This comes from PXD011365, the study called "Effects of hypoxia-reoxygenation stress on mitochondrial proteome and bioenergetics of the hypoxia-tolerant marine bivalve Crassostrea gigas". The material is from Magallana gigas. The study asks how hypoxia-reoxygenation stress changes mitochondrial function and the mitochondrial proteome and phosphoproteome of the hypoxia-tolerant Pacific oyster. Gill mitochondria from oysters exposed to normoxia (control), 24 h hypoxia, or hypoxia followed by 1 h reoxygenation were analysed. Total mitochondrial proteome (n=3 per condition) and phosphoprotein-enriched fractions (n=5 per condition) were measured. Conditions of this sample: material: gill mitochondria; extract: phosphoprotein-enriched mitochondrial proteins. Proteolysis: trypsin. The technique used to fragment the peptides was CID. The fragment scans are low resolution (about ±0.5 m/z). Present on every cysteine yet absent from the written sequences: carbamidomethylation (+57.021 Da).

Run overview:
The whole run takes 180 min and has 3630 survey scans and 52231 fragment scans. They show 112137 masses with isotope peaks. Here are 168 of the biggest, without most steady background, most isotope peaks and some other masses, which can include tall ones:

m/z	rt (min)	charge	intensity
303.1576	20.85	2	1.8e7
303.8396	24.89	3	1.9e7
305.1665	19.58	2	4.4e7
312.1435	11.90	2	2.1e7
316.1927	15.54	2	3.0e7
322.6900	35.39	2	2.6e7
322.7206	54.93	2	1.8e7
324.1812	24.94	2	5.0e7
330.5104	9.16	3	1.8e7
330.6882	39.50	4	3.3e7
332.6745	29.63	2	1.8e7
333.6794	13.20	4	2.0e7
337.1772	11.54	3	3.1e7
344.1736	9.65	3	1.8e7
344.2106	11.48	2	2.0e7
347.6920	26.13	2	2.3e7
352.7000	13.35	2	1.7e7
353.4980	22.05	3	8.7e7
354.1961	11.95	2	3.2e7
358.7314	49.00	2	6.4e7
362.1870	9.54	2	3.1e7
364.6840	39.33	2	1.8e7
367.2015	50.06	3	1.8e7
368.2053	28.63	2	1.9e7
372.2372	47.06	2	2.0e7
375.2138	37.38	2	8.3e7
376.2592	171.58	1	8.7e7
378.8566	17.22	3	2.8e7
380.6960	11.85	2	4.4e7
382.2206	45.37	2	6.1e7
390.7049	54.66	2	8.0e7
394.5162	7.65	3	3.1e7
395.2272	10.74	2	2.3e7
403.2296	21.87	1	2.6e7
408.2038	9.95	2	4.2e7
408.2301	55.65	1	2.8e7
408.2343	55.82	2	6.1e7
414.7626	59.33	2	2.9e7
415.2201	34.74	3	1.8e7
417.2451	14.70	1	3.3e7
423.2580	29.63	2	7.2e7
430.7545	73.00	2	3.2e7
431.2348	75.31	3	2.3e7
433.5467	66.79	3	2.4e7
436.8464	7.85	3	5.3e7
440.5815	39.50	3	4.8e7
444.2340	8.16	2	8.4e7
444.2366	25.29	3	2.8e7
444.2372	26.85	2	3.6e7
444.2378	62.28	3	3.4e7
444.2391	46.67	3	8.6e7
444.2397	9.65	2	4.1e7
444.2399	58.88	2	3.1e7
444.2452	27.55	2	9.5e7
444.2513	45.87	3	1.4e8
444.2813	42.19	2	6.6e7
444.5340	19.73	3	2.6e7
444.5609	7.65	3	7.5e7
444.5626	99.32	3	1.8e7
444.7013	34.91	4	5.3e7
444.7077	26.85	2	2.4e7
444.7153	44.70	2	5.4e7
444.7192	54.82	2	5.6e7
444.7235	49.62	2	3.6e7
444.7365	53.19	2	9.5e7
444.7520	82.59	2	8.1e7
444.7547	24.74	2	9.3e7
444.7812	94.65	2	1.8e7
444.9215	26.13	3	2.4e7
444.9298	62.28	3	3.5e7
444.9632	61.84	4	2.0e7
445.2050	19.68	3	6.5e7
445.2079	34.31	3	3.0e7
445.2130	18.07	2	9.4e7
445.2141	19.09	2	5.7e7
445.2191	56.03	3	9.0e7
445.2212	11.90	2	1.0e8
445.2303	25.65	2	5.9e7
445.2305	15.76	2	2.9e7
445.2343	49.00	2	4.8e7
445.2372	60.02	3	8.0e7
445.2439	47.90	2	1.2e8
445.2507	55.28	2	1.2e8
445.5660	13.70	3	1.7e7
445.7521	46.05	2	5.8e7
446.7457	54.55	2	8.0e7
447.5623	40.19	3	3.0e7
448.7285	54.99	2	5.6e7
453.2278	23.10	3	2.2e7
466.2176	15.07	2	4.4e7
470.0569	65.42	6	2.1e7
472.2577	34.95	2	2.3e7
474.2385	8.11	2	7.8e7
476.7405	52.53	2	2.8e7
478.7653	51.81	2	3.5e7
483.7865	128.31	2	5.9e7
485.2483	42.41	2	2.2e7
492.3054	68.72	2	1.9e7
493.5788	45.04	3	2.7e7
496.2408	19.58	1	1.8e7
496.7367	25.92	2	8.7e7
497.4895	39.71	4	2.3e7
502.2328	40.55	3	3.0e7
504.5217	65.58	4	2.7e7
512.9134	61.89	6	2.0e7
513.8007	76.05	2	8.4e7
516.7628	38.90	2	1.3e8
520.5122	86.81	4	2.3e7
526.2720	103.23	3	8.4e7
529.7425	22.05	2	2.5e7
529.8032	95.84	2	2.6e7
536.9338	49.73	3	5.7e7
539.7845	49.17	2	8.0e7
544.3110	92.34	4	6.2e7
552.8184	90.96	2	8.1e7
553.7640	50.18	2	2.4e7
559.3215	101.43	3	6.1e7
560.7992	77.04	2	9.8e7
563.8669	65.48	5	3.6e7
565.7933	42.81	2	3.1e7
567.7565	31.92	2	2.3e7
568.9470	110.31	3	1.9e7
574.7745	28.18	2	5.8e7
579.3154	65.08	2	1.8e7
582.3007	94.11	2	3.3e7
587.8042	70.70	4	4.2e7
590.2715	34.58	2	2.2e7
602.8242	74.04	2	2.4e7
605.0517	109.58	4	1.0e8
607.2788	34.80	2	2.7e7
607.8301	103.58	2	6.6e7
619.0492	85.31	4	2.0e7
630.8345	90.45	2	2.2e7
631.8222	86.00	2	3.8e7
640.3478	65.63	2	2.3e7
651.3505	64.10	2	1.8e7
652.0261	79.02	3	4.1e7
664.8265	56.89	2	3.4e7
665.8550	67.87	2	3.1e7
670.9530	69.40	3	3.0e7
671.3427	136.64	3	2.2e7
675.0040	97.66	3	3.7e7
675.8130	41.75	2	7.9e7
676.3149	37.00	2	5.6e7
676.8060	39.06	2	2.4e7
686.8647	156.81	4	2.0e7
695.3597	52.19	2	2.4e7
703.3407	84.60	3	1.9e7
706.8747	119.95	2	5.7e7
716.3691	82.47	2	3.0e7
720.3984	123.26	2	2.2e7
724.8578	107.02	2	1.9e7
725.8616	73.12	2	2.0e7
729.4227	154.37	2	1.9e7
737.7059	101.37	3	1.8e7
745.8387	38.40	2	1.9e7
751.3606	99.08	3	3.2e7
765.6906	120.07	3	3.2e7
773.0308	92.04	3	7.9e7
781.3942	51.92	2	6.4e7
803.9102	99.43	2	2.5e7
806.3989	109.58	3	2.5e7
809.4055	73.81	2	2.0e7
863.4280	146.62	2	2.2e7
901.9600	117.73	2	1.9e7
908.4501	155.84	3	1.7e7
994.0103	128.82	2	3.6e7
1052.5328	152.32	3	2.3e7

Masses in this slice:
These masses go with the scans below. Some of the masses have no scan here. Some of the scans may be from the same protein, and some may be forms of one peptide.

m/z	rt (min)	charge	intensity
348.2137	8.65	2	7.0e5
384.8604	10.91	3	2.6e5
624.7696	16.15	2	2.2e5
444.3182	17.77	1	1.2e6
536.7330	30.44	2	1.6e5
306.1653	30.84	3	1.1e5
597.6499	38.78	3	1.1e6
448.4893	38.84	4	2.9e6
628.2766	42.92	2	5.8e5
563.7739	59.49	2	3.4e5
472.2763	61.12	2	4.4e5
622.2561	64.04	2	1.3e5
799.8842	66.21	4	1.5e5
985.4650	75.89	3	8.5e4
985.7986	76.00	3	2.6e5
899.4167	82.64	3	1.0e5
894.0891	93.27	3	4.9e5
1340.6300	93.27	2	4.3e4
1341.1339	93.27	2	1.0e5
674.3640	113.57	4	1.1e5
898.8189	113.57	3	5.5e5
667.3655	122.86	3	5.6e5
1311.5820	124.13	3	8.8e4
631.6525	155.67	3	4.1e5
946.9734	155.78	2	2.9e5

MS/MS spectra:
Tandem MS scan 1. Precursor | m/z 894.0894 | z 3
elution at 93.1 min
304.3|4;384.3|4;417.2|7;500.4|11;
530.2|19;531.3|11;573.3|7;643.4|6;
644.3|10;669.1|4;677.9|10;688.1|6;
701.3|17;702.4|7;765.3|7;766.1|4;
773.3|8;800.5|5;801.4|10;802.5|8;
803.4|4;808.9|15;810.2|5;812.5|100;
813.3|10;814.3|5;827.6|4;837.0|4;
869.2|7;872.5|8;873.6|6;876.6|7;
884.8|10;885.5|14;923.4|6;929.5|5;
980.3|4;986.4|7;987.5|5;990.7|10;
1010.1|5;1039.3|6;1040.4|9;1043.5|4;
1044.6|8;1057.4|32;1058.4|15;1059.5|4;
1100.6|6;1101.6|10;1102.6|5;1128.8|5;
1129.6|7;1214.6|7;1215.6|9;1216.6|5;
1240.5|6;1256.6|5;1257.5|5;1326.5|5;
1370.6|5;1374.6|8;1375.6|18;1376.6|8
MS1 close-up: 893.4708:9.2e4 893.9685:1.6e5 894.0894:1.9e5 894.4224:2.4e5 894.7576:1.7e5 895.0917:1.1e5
Suggested sequence: ALSEAETQNLPGDPANEEIGPMGPSR - fairly high
From: Carnitinyl-CoA dehydratase (A0A8W8NFF3, Magallana gigas)
Peak annotations:
mz,ion
530.2,y(5)-NH3
644.3,y(6)
677.9,y(13)^2
701.3,y(7)
812.5,y(16)^2
990.7,b(19)^2
1040.4,y(20)^2 or b(10)-NH3
1057.4,b(10)
1058.4,b(10) iso1
1257.5,y(12)
1326.5,b(13)

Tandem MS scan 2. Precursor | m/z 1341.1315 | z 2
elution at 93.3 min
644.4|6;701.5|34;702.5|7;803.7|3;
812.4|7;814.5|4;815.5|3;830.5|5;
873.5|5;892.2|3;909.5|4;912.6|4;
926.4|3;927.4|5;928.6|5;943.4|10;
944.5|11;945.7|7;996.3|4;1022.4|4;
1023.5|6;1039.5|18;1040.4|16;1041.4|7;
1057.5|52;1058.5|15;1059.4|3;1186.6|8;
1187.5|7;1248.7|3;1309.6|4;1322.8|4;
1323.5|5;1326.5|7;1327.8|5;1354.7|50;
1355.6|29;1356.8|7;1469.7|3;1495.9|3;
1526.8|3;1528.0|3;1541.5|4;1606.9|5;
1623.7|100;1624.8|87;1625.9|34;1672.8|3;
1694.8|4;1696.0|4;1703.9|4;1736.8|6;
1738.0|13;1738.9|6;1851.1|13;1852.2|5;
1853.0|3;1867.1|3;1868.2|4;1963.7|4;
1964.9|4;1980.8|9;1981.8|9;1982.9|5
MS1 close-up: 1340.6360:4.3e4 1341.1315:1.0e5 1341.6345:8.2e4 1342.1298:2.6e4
Suggested sequence: ALSEAETQNLPGDPANEEIGPMGPSR at M+1 - fairly high
From: Carnitinyl-CoA dehydratase (A0A8W8NFF3, Magallana gigas)
Peak annotations:
mz,ion
644.4,y(6)
701.5,y(7)
814.5,y(8)
830.5,b(8)
927.4,b(9)-NH3
943.4,y(9)
944.5,b(9)
945.7,b(9) iso1
1039.5,b(10)-H2O
1057.5,b(10)
1058.5,b(10) iso1
1186.6,y(11)
1187.5,y(11) iso1
1248.7,y(24)^2
1309.6,b(13)-NH3
1326.5,b(13)
1354.7,y(13)
1355.6,y(13) iso1
1469.7,y(14)
1526.8,y(15)
1528.0,y(15) iso1
1606.9,y(16)-NH3
1623.7,y(16)
1624.8,y(16) iso1
1736.8,y(17)
1738.0,b(17)
1738.9,b(17) iso1
1851.1,y(18)
1852.2,y(18) iso1

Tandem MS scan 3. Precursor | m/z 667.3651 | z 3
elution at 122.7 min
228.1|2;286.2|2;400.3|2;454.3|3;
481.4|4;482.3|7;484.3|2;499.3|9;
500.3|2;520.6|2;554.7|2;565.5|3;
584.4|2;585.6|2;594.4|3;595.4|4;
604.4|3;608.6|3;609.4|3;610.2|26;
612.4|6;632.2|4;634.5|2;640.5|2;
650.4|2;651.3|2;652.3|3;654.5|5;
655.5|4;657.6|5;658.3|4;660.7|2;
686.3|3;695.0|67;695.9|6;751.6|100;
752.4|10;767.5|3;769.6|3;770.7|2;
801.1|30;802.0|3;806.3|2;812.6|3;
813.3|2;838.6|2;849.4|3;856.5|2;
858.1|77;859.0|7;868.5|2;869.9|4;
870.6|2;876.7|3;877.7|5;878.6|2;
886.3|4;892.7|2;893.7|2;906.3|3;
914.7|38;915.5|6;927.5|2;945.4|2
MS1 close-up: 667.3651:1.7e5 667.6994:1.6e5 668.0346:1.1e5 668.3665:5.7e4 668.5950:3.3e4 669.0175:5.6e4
Suggested sequence: TAINVLGDSYGAAIVAHLSK - high
From: Excitatory amino acid transporter 2 (CGI_10012016, K1PHK7, Magallana gigas)
Peak annotations:
mz,ion
286.2,b(3)
400.3,b(4)
481.4,b(5)-H2O
484.3,y(4)
499.3,b(5)
500.3,b(5) iso1
565.5,y(11)^2
594.4,b(6)-H2O
610.2,y(18)^3
612.4,b(6)
654.5,y(6)
695.0,y(14)^2
751.6,y(15)^2
801.1,y(16)^2
838.6,y(8)
858.1,y(17)^2
914.7,y(18)^2

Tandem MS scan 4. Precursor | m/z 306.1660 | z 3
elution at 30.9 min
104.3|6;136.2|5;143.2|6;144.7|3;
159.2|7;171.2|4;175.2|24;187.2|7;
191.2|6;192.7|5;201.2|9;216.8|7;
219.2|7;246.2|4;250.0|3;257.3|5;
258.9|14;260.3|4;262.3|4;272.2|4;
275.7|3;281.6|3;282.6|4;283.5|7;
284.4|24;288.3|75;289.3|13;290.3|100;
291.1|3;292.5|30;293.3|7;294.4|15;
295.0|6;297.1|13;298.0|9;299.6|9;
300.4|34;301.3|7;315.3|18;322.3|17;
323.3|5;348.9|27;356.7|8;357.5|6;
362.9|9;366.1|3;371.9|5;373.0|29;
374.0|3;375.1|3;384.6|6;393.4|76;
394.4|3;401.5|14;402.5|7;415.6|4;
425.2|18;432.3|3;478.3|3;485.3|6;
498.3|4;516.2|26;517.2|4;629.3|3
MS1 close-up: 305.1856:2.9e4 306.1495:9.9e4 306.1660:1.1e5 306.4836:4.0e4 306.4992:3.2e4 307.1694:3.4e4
Suggested sequence: DREDLIR - fairly high or DRELDLR - very low
The evidence is split between these peptides.
From: T-complex protein 1 subunit epsilon (A0A8W8MZP4, Magallana gigas)
Peak annotations under the best match:
mz,ion
175.2,y(1)
201.2,b(3)^2 or y(3)^2
258.9,b(4)^2 or y(4)^2
272.2,b(2)
288.3,y(2)
300.4,prec-H2O^3
315.3,b(5)^2
362.9,b(6)-H2O^2
401.5,y(3) or y(6)^2
516.2,b(4) or y(4)
629.3,b(5)

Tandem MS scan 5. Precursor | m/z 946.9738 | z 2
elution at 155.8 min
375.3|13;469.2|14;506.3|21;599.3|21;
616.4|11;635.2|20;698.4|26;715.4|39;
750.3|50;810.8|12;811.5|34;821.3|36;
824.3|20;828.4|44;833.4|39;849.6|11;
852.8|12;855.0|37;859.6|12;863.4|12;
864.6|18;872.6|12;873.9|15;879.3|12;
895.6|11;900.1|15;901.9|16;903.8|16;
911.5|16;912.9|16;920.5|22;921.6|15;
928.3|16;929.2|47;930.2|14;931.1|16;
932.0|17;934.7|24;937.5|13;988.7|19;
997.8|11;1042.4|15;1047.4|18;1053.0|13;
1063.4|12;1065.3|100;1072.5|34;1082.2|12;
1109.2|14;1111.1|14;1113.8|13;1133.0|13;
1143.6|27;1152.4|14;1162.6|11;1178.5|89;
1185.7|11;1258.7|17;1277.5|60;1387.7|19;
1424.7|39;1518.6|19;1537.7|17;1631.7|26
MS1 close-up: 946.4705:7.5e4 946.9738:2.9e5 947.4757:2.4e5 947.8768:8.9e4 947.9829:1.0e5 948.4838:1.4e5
Suggested sequence: NIQLFVLDEADEMLSR - high
From: RNA helicase (A0A8W8IZS0, Magallana gigas)
Peak annotations:
mz,ion
375.3,y(3)
469.2,b(4)
506.3,y(4)
599.3,b(5)-NH3
616.4,b(5)
635.2,y(5)
698.4,b(6)-NH3
715.4,b(6)
750.3,y(6)
811.5,b(7)-NH3
821.3,y(7)
828.4,b(7)
833.4,y(14)^2
1047.4,y(9)-H2O
1065.3,y(9)
1072.5,b(9)
1143.6,b(10)
1178.5,y(10)
1258.7,b(11)
1277.5,y(11)
1387.7,b(12)
1424.7,y(12)
1518.6,b(13)
1537.7,y(13)
1631.7,b(14)

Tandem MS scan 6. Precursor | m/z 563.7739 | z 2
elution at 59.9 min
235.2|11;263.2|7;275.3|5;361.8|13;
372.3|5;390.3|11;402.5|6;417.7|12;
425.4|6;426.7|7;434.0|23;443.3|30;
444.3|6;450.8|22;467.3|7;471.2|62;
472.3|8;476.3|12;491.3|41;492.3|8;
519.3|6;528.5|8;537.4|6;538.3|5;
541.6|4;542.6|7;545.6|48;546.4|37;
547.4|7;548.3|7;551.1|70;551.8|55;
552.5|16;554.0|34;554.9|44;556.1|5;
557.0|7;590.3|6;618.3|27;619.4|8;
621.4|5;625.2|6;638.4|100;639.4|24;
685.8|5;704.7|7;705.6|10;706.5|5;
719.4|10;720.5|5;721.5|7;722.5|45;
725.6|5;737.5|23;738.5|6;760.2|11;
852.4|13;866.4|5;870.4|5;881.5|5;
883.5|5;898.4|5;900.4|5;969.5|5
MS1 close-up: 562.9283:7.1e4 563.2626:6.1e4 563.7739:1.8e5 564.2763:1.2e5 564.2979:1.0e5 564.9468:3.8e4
Suggested sequence: EPYVFTDQK - high
From: Excitatory amino acid transporter 2 (CGI_10012016, K1PHK7, Magallana gigas)
Peak annotations:
mz,ion
275.3,y(2)
390.3,y(3) or b(3)
450.8,y(7)^2
471.2,b(4)-H2O
472.3,b(4)-H2O iso1
491.3,y(4)
492.3,y(4) iso1
554.9,prec-H2O^2
618.3,b(5)-H2O
619.4,b(5)-H2O iso1
621.4,y(5)-NH3
638.4,y(5)
639.4,y(5) iso1
719.4,b(6)-H2O or y(6)-H2O
737.5,y(6) or b(6)
852.4,b(7)
883.5,y(7)-NH3
900.4,y(7)

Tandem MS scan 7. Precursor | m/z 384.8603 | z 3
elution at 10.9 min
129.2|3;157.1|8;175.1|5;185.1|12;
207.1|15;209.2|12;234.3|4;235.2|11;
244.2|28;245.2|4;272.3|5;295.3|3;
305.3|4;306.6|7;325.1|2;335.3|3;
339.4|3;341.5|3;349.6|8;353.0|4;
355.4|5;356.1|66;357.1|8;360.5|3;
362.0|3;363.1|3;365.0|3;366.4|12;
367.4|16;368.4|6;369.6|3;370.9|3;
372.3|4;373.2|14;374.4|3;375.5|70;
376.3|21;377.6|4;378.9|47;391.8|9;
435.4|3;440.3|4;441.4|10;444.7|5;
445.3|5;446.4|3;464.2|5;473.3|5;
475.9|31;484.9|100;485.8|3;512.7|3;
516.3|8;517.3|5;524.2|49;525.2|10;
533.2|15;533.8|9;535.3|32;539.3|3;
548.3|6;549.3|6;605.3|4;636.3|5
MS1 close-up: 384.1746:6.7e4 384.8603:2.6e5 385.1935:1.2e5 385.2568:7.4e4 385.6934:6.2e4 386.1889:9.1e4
Suggested sequence: SPSVYSDNRK - high
From: inositol-polyphosphate 5-phosphatase (CGI_10028824, K1RGE0, Magallana gigas)
Peak annotations:
mz,ion
157.1,a(2)
185.1,b(2)
207.1,y(5)^3
209.2,y(3)^2
244.2,a(3)
356.1,y(9)^3
378.9,prec-H2O^3
391.8,y(6)^2
441.4,y(7)^2
484.9,y(8)^2
533.2,y(9)^2

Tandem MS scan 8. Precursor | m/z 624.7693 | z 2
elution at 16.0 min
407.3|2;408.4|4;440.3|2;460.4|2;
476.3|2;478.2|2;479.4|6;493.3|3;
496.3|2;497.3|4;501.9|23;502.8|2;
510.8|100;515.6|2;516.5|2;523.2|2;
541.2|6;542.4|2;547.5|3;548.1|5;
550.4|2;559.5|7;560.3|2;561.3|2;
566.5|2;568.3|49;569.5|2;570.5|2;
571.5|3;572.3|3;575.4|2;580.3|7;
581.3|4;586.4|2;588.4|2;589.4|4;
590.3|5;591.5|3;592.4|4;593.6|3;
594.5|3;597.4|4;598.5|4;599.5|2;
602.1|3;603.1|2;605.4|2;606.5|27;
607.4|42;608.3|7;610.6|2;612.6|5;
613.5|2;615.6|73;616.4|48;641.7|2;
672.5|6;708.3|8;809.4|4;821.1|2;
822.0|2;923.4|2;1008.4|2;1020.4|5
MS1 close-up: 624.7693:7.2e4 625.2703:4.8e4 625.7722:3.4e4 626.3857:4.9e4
Suggested sequence: (ac)-ADPNTTNSDSGK - high
From: UspA domain-containing protein (A0A8W8LZT9, Magallana gigas)
Peak annotations:
mz,ion
440.3,b(4)
493.3,y(5)
501.9,y(10)-H2O^2
510.8,y(10)^2
523.2,b(5)-H2O
541.2,b(5)
542.4,b(5) iso1
568.3,y(11)^2
589.4,y(6)-H2O
590.3,y(6)-NH3
607.4,y(6)
608.3,y(6) iso1
615.6,prec-H2O^2
708.3,y(7)
809.4,y(8)
1020.4,y(10)

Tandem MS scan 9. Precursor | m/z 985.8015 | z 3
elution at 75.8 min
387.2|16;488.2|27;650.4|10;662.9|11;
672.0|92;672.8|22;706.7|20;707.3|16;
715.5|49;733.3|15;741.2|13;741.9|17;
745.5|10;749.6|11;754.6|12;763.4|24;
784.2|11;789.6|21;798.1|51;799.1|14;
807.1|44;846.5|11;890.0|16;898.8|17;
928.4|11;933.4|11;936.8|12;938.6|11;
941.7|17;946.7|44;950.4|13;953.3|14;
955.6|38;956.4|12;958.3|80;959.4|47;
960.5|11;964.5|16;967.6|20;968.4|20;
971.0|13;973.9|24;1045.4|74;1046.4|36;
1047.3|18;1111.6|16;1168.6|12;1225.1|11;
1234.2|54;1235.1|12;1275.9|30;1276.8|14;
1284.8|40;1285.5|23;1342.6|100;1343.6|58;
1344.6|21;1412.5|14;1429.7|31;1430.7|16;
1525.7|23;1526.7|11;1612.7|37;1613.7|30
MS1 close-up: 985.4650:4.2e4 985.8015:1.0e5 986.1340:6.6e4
Suggested sequence: IPVHSDSGSTTQSDLSPSLSPQNMTPDR at M+1 - fairly high
From: inositol-polyphosphate 5-phosphatase (CGI_10028824, K1RGE0, Magallana gigas)
Peak annotations:
mz,ion
387.2,y(3)
488.2,y(4)
672.0,y(12)^2
706.7,b(14)^2
715.5,y(13)^2
733.3,y(6)
807.1,b(16)^2
846.5,b(17)-H2O^2
890.0,b(18)-H2O^2
898.8,b(18)^2
936.8,y(17)^2
955.6,b(19)^2
958.3,y(8)
959.4,y(8) iso1
1045.4,y(9)
1046.4,y(9) iso1
1111.6,b(22)^2
1168.6,b(23)^2
1225.1,b(24)-H2O^2
1234.2,b(24)^2
1284.8,b(25)^2
1342.6,y(12)
1343.6,y(12) iso1
1429.7,y(13)
1430.7,y(13) iso1
1525.7,b(15) or y(14)-NH3
1612.7,b(16)
1613.7,b(16) iso1

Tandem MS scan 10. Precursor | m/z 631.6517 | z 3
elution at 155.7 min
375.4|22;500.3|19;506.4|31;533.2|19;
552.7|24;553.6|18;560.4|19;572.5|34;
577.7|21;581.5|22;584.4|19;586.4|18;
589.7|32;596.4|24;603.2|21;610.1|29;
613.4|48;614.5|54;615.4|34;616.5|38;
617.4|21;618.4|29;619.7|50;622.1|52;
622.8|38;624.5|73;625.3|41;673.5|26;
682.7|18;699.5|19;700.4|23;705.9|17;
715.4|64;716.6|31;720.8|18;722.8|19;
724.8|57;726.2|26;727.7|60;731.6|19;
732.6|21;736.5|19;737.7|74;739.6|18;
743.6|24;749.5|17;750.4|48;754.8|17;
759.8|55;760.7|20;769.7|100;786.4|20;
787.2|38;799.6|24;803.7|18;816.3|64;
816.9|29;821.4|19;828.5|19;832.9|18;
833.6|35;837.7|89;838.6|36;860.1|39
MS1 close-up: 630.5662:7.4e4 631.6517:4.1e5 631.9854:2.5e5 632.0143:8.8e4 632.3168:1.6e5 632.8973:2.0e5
The same neutral mass as scan 5, at another charge and at about the same time. Shared peaks include that scan's b(5), b(6), b(7), y(3), y(4), y(6), y(7) and y(14)^2.
Suggested sequence: NIQLFVLDEADEMLSR - high
From: RNA helicase (A0A8W8IZS0, Magallana gigas)
Peak annotations:
mz,ion
375.4,y(3)
506.4,y(4)
533.2,y(9)^2
572.5,b(10)^2
589.7,y(10)^2
616.5,b(5)
618.4,y(5)-NH3
715.4,b(6)
750.4,y(6)
759.8,b(13)^2
769.7,y(13)^2
821.4,y(7)
828.5,b(7)
833.6,y(14)^2
860.1,b(15)^2

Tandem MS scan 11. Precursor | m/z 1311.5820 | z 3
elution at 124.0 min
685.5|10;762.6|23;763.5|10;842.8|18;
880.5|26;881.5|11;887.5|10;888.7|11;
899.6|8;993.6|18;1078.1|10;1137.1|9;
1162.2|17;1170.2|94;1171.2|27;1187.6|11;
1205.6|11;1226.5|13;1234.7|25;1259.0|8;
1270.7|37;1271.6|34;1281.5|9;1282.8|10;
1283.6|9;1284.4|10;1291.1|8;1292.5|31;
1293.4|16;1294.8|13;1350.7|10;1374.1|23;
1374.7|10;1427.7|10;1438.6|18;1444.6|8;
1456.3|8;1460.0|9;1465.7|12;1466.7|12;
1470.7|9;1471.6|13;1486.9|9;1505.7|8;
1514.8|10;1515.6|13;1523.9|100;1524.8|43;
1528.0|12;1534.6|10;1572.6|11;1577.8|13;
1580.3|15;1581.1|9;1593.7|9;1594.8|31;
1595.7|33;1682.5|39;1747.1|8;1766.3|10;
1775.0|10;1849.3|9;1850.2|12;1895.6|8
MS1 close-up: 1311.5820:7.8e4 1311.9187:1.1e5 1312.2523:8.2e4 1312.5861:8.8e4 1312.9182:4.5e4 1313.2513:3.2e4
Suggested sequence: QQLAEGFLGN(deam)GAYDEPSNENNCPGVNYLTSQCSVAK - medium or QQLAEGFLGNGAYDEPSNENNCPGVN(deam)YLTSQCSVAK - very low
The doubt is over which residue is modified.
From: Uncharacterized protein (CGI_10019003, K1R095, Magallana gigas), if the peptide is right
Peak annotations under the best match:
mz,ion
685.5,y(12)^2
762.6,y(14)^2
880.5,y(8)
881.5,y(8) iso1
887.5,b(8)
899.6,y(16)^2
993.6,y(9)
1078.1,y(19)^2
1170.2,y(21)^2
1187.6,b(12)
1205.6,b(22)^2
1234.7,y(22)^2
1270.7,y(11)
1271.6,y(11) iso1
1282.8,b(24)^2
1292.5,y(23)^2
1350.7,b(13)
1465.7,b(14)
1466.7,b(14) iso1
1470.7,b(27)^2
1505.7,y(14)-H2O
1514.8,y(28)-H2O^2
1523.9,y(14) or y(28)^2
1577.8,b(29)^2 or b(15)-NH3
1580.3,y(29)^2
1594.8,b(15)
1595.7,b(15) iso1
1682.5,y(31)^2
1747.1,y(32)^2

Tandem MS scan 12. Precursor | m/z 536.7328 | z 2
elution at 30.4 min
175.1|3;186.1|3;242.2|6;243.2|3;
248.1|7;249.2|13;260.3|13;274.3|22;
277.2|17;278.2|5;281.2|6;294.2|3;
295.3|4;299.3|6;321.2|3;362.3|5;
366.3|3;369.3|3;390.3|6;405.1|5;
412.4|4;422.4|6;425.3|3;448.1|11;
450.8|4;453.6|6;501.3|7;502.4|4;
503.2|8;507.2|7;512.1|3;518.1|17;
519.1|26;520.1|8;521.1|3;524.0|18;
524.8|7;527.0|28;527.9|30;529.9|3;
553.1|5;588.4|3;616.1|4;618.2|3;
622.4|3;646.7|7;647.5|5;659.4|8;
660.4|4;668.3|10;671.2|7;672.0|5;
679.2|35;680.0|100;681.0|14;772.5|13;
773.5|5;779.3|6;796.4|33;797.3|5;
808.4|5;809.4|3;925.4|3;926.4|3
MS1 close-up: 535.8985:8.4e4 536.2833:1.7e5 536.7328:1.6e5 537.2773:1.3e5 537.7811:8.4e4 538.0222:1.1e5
Suggested sequence: FEQDQYDK - high
From: inositol-polyphosphate 5-phosphatase (CGI_10028824, K1RGE0, Magallana gigas)
Peak annotations:
mz,ion
249.2,a(2)
277.2,b(2)
405.1,b(3)
425.3,y(3)
503.2,b(4)-NH3
527.9,prec-H2O^2
553.1,y(4)
668.3,y(5)
779.3,y(6)-NH3
796.4,y(6)
797.3,y(6) iso1
925.4,y(7)

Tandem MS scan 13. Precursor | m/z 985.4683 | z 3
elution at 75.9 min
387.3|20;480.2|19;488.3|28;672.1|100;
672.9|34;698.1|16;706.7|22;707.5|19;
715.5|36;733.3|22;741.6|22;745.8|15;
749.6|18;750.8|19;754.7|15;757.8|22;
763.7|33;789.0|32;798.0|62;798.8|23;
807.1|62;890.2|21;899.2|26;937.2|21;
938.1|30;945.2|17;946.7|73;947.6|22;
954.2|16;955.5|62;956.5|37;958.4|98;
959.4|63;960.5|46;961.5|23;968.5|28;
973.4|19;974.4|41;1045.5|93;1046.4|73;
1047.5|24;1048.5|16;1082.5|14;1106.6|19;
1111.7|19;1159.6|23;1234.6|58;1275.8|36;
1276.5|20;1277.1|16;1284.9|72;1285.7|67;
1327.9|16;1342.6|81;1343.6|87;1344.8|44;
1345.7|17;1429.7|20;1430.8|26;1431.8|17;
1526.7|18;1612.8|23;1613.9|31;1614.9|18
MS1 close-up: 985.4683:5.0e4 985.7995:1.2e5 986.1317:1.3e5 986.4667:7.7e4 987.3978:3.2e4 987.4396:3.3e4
Suggested sequence: IPVHSDSGSTTQSDLSPSLSPQNMTPDR - fairly high
From: inositol-polyphosphate 5-phosphatase (CGI_10028824, K1RGE0, Magallana gigas)
Peak annotations:
mz,ion
387.3,y(3)
488.3,y(4)
672.1,y(12)^2
698.1,b(14)-H2O^2
706.7,b(14)^2
715.5,y(13)^2
733.3,y(6)
763.7,b(15)^2
798.0,b(16)-H2O^2
807.1,b(16)^2
890.2,b(18)-H2O^2
899.2,b(18)^2
937.2,y(17)^2
946.7,b(19)-H2O^2
955.5,b(19)^2
958.4,y(8)
959.4,y(8) iso1
1045.5,y(9)
1046.4,y(9) iso1
1082.5,b(11)
1111.7,b(22)^2
1159.6,b(23)-H2O^2
1234.6,b(24)^2
1275.8,b(25)-H2O^2
1284.9,b(25)^2
1342.6,y(12)
1429.7,y(13)
1612.8,b(16)

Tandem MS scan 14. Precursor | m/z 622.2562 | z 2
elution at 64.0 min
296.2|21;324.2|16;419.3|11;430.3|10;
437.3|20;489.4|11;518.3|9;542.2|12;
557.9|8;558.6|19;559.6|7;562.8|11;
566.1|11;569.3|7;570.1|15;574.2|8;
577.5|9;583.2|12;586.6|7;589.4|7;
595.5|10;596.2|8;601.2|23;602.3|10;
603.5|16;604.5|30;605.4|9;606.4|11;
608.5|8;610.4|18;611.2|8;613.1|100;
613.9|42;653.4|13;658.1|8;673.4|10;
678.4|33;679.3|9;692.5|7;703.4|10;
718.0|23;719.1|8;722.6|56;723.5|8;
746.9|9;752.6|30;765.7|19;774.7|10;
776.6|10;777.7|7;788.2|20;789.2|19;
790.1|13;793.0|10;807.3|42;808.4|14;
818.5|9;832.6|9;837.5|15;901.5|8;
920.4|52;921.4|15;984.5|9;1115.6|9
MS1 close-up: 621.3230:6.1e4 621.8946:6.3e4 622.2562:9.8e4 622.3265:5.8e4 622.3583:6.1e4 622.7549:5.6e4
Suggested sequence: CYLECVEDR - high
From: Uncharacterized protein (A0A8W8KGF7, Magallana gigas)
Peak annotations:
mz,ion
296.2,a(2)
324.2,b(2)
419.3,y(3) or b(3)-H2O
437.3,b(3)
518.3,y(4)
566.1,b(4)
613.1,prec-H2O^2
678.4,y(5)
679.3,y(5) iso1
807.3,y(6)
808.4,y(6) iso1
920.4,y(7)
921.4,y(7) iso1

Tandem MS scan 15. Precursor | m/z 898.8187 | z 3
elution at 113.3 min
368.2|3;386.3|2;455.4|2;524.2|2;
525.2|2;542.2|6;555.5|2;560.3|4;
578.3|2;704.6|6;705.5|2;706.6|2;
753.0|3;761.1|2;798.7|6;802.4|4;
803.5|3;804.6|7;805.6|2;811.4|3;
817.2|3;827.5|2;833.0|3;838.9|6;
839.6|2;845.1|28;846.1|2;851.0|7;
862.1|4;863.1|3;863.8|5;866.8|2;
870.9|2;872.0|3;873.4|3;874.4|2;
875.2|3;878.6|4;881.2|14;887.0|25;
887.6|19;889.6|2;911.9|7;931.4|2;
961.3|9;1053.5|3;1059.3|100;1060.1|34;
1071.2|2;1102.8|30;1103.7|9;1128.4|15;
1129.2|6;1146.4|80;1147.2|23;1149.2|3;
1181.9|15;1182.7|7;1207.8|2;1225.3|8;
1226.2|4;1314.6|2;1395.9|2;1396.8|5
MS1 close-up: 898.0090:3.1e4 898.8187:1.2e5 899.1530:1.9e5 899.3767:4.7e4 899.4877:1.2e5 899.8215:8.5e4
Suggested sequence: GSTSASSPVVVDSIGPVSLIGINRPER - fairly high
From: Carnitinyl-CoA dehydratase (A0A8W8NFF3, Magallana gigas)
Peak annotations:
mz,ion
560.3,b(7)-H2O
578.3,b(7)
704.6,y(13)^2
804.6,y(15)^2
845.1,y(25)-H2O^3 or y(25)-NH3^3
873.4,b(10)
874.4,b(10) iso1
961.3,y(18)^2
1059.3,y(20)^2
1102.8,y(21)^2
1146.4,y(22)^2
1181.9,y(23)^2
1225.3,y(24)^2

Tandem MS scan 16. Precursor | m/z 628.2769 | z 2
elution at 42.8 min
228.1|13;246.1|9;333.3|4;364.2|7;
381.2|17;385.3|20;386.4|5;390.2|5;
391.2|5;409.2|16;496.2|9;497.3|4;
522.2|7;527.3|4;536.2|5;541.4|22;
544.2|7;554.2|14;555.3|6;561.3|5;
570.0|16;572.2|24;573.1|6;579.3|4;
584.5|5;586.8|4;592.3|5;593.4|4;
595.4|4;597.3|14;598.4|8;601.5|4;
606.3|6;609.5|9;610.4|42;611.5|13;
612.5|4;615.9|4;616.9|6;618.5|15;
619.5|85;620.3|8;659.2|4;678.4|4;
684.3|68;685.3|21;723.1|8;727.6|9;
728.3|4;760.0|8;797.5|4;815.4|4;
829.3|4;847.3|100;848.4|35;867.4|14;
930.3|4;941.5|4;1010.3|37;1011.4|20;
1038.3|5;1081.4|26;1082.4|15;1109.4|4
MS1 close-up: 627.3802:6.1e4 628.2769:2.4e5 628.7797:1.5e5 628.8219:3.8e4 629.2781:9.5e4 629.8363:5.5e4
Suggested sequence: SSAYYSTYDAK - high
From: Carnitinyl-CoA dehydratase (A0A8W8NFF3, Magallana gigas)
Peak annotations:
mz,ion
228.1,b(3)-H2O
246.1,b(3)
333.3,y(3)
381.2,a(4)
409.2,b(4)
496.2,y(4)
497.3,y(4) iso1
541.4,y(9)^2
544.2,a(5)
554.2,b(5)-H2O
555.3,b(5)-H2O iso1
572.2,b(5)
573.1,b(5) iso1
579.3,y(5)-H2O
597.3,y(5)
619.5,prec-H2O^2
659.2,b(6)
684.3,y(6)
685.3,y(6) iso1
829.3,y(7)-H2O
847.3,y(7)
848.4,y(7) iso1
1010.3,y(8)
1011.4,y(8) iso1
1038.3,b(9)
1081.4,y(9)
1082.4,y(9) iso1
1109.4,b(10)

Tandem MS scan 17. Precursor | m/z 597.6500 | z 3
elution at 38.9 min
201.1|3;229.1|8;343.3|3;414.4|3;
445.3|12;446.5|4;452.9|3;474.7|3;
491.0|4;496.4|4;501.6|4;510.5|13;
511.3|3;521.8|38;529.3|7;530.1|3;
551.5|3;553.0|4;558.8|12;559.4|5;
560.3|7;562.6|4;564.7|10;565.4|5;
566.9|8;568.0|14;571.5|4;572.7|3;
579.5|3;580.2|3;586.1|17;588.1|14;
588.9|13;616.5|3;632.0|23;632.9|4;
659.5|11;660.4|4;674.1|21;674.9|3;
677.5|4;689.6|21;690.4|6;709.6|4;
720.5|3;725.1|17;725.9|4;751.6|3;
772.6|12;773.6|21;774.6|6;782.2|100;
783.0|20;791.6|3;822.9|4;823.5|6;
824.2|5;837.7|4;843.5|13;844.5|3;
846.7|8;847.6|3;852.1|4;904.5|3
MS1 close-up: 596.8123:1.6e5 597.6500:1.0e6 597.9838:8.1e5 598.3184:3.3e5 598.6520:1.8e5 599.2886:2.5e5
Suggested sequence: VENADKPGHAIVDVAQK - high
From: UspA domain-containing protein (A0A8W8LZT9, Magallana gigas)
Peak annotations:
mz,ion
201.1,a(2)
229.1,b(2)
343.3,b(3)
445.3,y(4)
446.5,y(4) iso1
491.0,y(9)^2
510.5,b(10)^2 or y(10)-H2O^2
521.8,y(15)^3
529.3,b(5)
530.1,b(5) iso1
560.3,y(5)
564.7,y(16)^3
566.9,b(11)^2
568.0,y(11)^2
616.5,b(12)^2
632.0,y(12)^2
659.5,y(6)
660.4,y(6) iso1
674.1,b(13)^2
689.6,y(13)^2
725.1,y(14)^2
772.6,y(7)
782.2,y(15)^2
843.5,y(8)
844.5,y(8) iso1
846.7,y(16)^2

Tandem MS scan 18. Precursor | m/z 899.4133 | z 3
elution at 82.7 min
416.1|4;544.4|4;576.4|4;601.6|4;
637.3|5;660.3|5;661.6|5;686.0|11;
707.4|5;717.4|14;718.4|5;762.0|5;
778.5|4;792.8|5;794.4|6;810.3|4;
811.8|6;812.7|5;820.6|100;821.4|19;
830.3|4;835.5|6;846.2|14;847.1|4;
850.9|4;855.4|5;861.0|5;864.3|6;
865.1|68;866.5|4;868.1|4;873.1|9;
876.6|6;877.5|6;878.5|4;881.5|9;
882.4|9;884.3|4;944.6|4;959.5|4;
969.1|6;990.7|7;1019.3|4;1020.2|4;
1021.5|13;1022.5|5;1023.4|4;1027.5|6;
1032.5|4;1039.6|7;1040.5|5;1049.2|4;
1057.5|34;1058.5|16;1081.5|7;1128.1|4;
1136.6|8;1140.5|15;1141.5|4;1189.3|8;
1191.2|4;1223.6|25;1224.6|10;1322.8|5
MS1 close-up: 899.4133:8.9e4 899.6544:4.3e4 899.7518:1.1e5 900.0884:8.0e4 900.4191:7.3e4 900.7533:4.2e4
Relative to scan 1, the neutral mass is about 15.97 Da heavier. Shared peaks include that scan's b(10). Moved by the same mass, divided by the ion's charge: scan 1's y(6) to 660.3, y(7) to 717.4, y(13)^2 to 686.0, y(16)^2 to 820.6.
Suggested sequence: ALSEAETQNLPGDPANEEIGPM(ox)GPSR - fairly high
From: Carnitinyl-CoA dehydratase (A0A8W8NFF3, Magallana gigas)
Peak annotations:
mz,ion
416.1,y(4)
660.3,y(6)
686.0,y(13)^2
717.4,y(7)
718.4,y(7) iso1
820.6,y(16)^2
959.5,y(9)
1057.5,b(10)
1058.5,b(10) iso1
1136.6,b(11)-H2O

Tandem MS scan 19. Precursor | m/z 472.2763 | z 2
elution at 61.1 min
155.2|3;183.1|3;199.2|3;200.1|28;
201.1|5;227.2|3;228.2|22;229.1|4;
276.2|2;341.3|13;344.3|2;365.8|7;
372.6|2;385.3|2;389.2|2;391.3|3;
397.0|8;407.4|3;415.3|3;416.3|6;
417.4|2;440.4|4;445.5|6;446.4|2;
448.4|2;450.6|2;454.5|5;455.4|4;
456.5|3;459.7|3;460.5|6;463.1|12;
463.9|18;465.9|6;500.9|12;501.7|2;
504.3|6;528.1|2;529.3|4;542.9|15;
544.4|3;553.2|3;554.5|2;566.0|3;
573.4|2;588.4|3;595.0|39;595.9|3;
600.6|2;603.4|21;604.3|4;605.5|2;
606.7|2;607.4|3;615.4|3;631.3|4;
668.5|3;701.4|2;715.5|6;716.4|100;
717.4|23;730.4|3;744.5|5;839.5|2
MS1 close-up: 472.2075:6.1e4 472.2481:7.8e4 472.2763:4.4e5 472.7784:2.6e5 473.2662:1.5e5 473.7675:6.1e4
Suggested sequence: NIIVIDEK - fairly high
From: inositol-polyphosphate 5-phosphatase (CGI_10028824, K1RGE0, Magallana gigas)
Peak annotations:
mz,ion
200.1,a(2)
228.2,b(2)
276.2,y(2)
341.3,b(3)
391.3,y(3)
440.4,b(4)
463.1,prec-H2O^2
504.3,y(4)
603.4,y(5)
604.3,y(5) iso1
668.5,b(6)
716.4,y(6)
717.4,y(6) iso1

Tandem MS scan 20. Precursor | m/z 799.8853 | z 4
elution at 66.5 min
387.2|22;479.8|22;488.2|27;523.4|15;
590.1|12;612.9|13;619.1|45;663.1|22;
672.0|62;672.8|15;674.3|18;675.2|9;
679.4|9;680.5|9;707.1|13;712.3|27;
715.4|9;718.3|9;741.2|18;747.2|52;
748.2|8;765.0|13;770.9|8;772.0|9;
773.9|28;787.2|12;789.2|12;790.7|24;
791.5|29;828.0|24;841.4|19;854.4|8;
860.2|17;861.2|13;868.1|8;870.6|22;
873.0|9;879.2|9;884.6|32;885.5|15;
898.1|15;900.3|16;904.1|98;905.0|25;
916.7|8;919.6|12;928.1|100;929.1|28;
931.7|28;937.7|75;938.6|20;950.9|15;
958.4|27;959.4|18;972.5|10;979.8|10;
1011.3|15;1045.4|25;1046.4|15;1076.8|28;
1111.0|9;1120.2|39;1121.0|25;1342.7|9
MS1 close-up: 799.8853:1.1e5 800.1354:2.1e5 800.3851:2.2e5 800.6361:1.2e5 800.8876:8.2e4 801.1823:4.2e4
Relative to scan 13, this peptide measures about 242.13 Da heavier. Shared peaks include scan 13's y(3), y(4), y(8), y(9), y(12), y(12)^2 and y(13)^2. Shifted by that mass, divided by the ion's charge: that scan's b(14)^2 to 828.0 (b(16)^2 here), b(15)^2 to 884.6 (b(17)^2 here), b(16)^2 to 928.1 (b(18)^2 here), b(19)^2 to 1076.8 (b(21)^2 here).
Suggested sequence: NKIPVHSDSGSTTQSDLSPSLSPQNMTPDR - fairly high
From: inositol-polyphosphate 5-phosphatase (CGI_10028824, K1RGE0, Magallana gigas)
Peak annotations:
mz,ion
387.2,y(3)
479.8,y(8)^2
488.2,y(4)
523.4,y(9)^2
619.1,b(18)^3 or y(5)
672.0,y(12)^2
715.4,y(13)^2
747.2,b(22)^3
772.0,y(14)^2
828.0,b(16)^2
873.0,y(16)^2
884.6,b(17)^2
904.1,b(26)^3
928.1,b(18)^2
937.7,b(27)^3
958.4,y(8)
959.4,y(8) iso1
1045.4,y(9)
1046.4,y(9) iso1
1076.8,b(21)^2
1111.0,b(22)-H2O^2
1120.2,b(22)^2
1342.7,y(12)

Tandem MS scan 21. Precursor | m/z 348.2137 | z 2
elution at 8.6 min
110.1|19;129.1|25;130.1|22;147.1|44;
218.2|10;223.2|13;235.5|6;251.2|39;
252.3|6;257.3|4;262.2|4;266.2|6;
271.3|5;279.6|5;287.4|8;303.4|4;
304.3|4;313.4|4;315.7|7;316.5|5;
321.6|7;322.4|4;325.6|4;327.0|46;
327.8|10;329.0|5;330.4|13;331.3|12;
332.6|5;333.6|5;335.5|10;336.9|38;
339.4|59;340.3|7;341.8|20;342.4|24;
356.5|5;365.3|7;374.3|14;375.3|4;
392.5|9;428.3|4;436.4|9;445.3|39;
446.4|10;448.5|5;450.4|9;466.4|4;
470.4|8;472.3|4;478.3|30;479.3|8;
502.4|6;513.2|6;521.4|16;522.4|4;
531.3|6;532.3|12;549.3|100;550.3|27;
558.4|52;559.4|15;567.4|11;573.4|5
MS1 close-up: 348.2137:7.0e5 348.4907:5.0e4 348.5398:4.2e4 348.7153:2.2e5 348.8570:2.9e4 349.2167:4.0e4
Suggested sequence: HIGGIAK - high
From: Poly [ADP-ribose] polymerase (A0A8W8IVH8, Magallana gigas)
Peak annotations:
mz,ion
129.1,y(1)-H2O
147.1,y(1)
218.2,y(2)
223.2,a(2)
251.2,b(2)
313.4,y(3)-H2O
339.4,prec-H2O^2
365.3,b(4)
428.3,y(5)-NH3
445.3,y(5)
446.4,y(5) iso1
450.4,a(5)
478.3,b(5)
479.3,b(5) iso1
521.4,a(6)
531.3,b(6)-H2O
549.3,b(6)
550.3,b(6) iso1
558.4,y(6)
559.4,y(6) iso1

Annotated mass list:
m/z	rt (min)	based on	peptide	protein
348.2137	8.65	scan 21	HIGGIAK	Poly [ADP-ribose] polymerase (A0A8W8IVH8)
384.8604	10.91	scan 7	SPSVYSDNRK	inositol-polyphosphate 5-phosphatase (K1RGE0)
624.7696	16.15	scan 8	(ac)-ADPNTTNSDSGK	UspA domain-containing protein (A0A8W8LZT9)
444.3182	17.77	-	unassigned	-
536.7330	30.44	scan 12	FEQDQYDK	inositol-polyphosphate 5-phosphatase (K1RGE0)
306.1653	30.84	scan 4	DREDLIR	T-complex protein 1 subunit epsilon (A0A8W8MZP4)
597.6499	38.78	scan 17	VENADKPGHAIVDVAQK	UspA domain-containing protein (A0A8W8LZT9)
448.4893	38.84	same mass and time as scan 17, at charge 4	VENADKPGHAIVDVAQK	UspA domain-containing protein (A0A8W8LZT9)
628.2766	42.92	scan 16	SSAYYSTYDAK	Carnitinyl-CoA dehydratase (A0A8W8NFF3)
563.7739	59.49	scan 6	EPYVFTDQK	Excitatory amino acid transporter 2 (K1PHK7)
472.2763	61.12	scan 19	NIIVIDEK	inositol-polyphosphate 5-phosphatase (K1RGE0)
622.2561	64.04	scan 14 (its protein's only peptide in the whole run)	CYLECVEDR	Uncharacterized protein (A0A8W8KGF7) (rests on one peptide)
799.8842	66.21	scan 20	NKIPVHSDSGSTTQSDLSPSLSPQNMTPDR	inositol-polyphosphate 5-phosphatase (K1RGE0)
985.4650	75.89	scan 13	IPVHSDSGSTTQSDLSPSLSPQNMTPDR	inositol-polyphosphate 5-phosphatase (K1RGE0)
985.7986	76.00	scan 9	IPVHSDSGSTTQSDLSPSLSPQNMTPDR at M+1	inositol-polyphosphate 5-phosphatase (K1RGE0)
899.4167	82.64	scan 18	ALSEAETQNLPGDPANEEIGPM(ox)GPSR	Carnitinyl-CoA dehydratase (A0A8W8NFF3)
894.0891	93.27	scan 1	ALSEAETQNLPGDPANEEIGPMGPSR	Carnitinyl-CoA dehydratase (A0A8W8NFF3)
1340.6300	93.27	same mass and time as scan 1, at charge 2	ALSEAETQNLPGDPANEEIGPMGPSR	Carnitinyl-CoA dehydratase (A0A8W8NFF3)
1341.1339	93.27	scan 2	ALSEAETQNLPGDPANEEIGPMGPSR at M+1	Carnitinyl-CoA dehydratase (A0A8W8NFF3)
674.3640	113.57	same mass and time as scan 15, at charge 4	GSTSASSPVVVDSIGPVSLIGINRPER	Carnitinyl-CoA dehydratase (A0A8W8NFF3)
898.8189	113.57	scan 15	GSTSASSPVVVDSIGPVSLIGINRPER	Carnitinyl-CoA dehydratase (A0A8W8NFF3)
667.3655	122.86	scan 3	TAINVLGDSYGAAIVAHLSK	Excitatory amino acid transporter 2 (K1PHK7)
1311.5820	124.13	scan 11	QQLAEGFLGN(deam)GAYDEPSNENNCPGVNYLTSQCSVAK (uncertain)	Uncharacterized protein (K1R095), if the peptide is right
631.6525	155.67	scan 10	NIQLFVLDEADEMLSR	RNA helicase (A0A8W8IZS0)
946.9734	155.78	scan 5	NIQLFVLDEADEMLSR	RNA helicase (A0A8W8IZS0)

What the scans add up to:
- Scans 1, 2, 15, 16 and 18: 3 peptides of Carnitinyl-CoA dehydratase (A0A8W8NFF3, Magallana gigas). These scans cover residues 25-51, 96-121 and 240-250 of its 300 residues.
- Scans 3 and 6: 2 peptides of Excitatory amino acid transporter 2 (CGI_10012016, K1PHK7, Magallana gigas). These scans cover residues 266-274 and 520-539 of its 795 residues.
- Scans 7, 9, 12, 13, 19 and 20: 5 peptides of inositol-polyphosphate 5-phosphatase (CGI_10028824, K1RGE0, Magallana gigas). These scans cover residues 172-181, 191-198, 332-339 and 498-527 of its 680 residues.
- Scans 8 and 17: 2 peptides of UspA domain-containing protein (A0A8W8LZT9, Magallana gigas). These scans cover residues 2-13 and 97-113 of its 157 residues.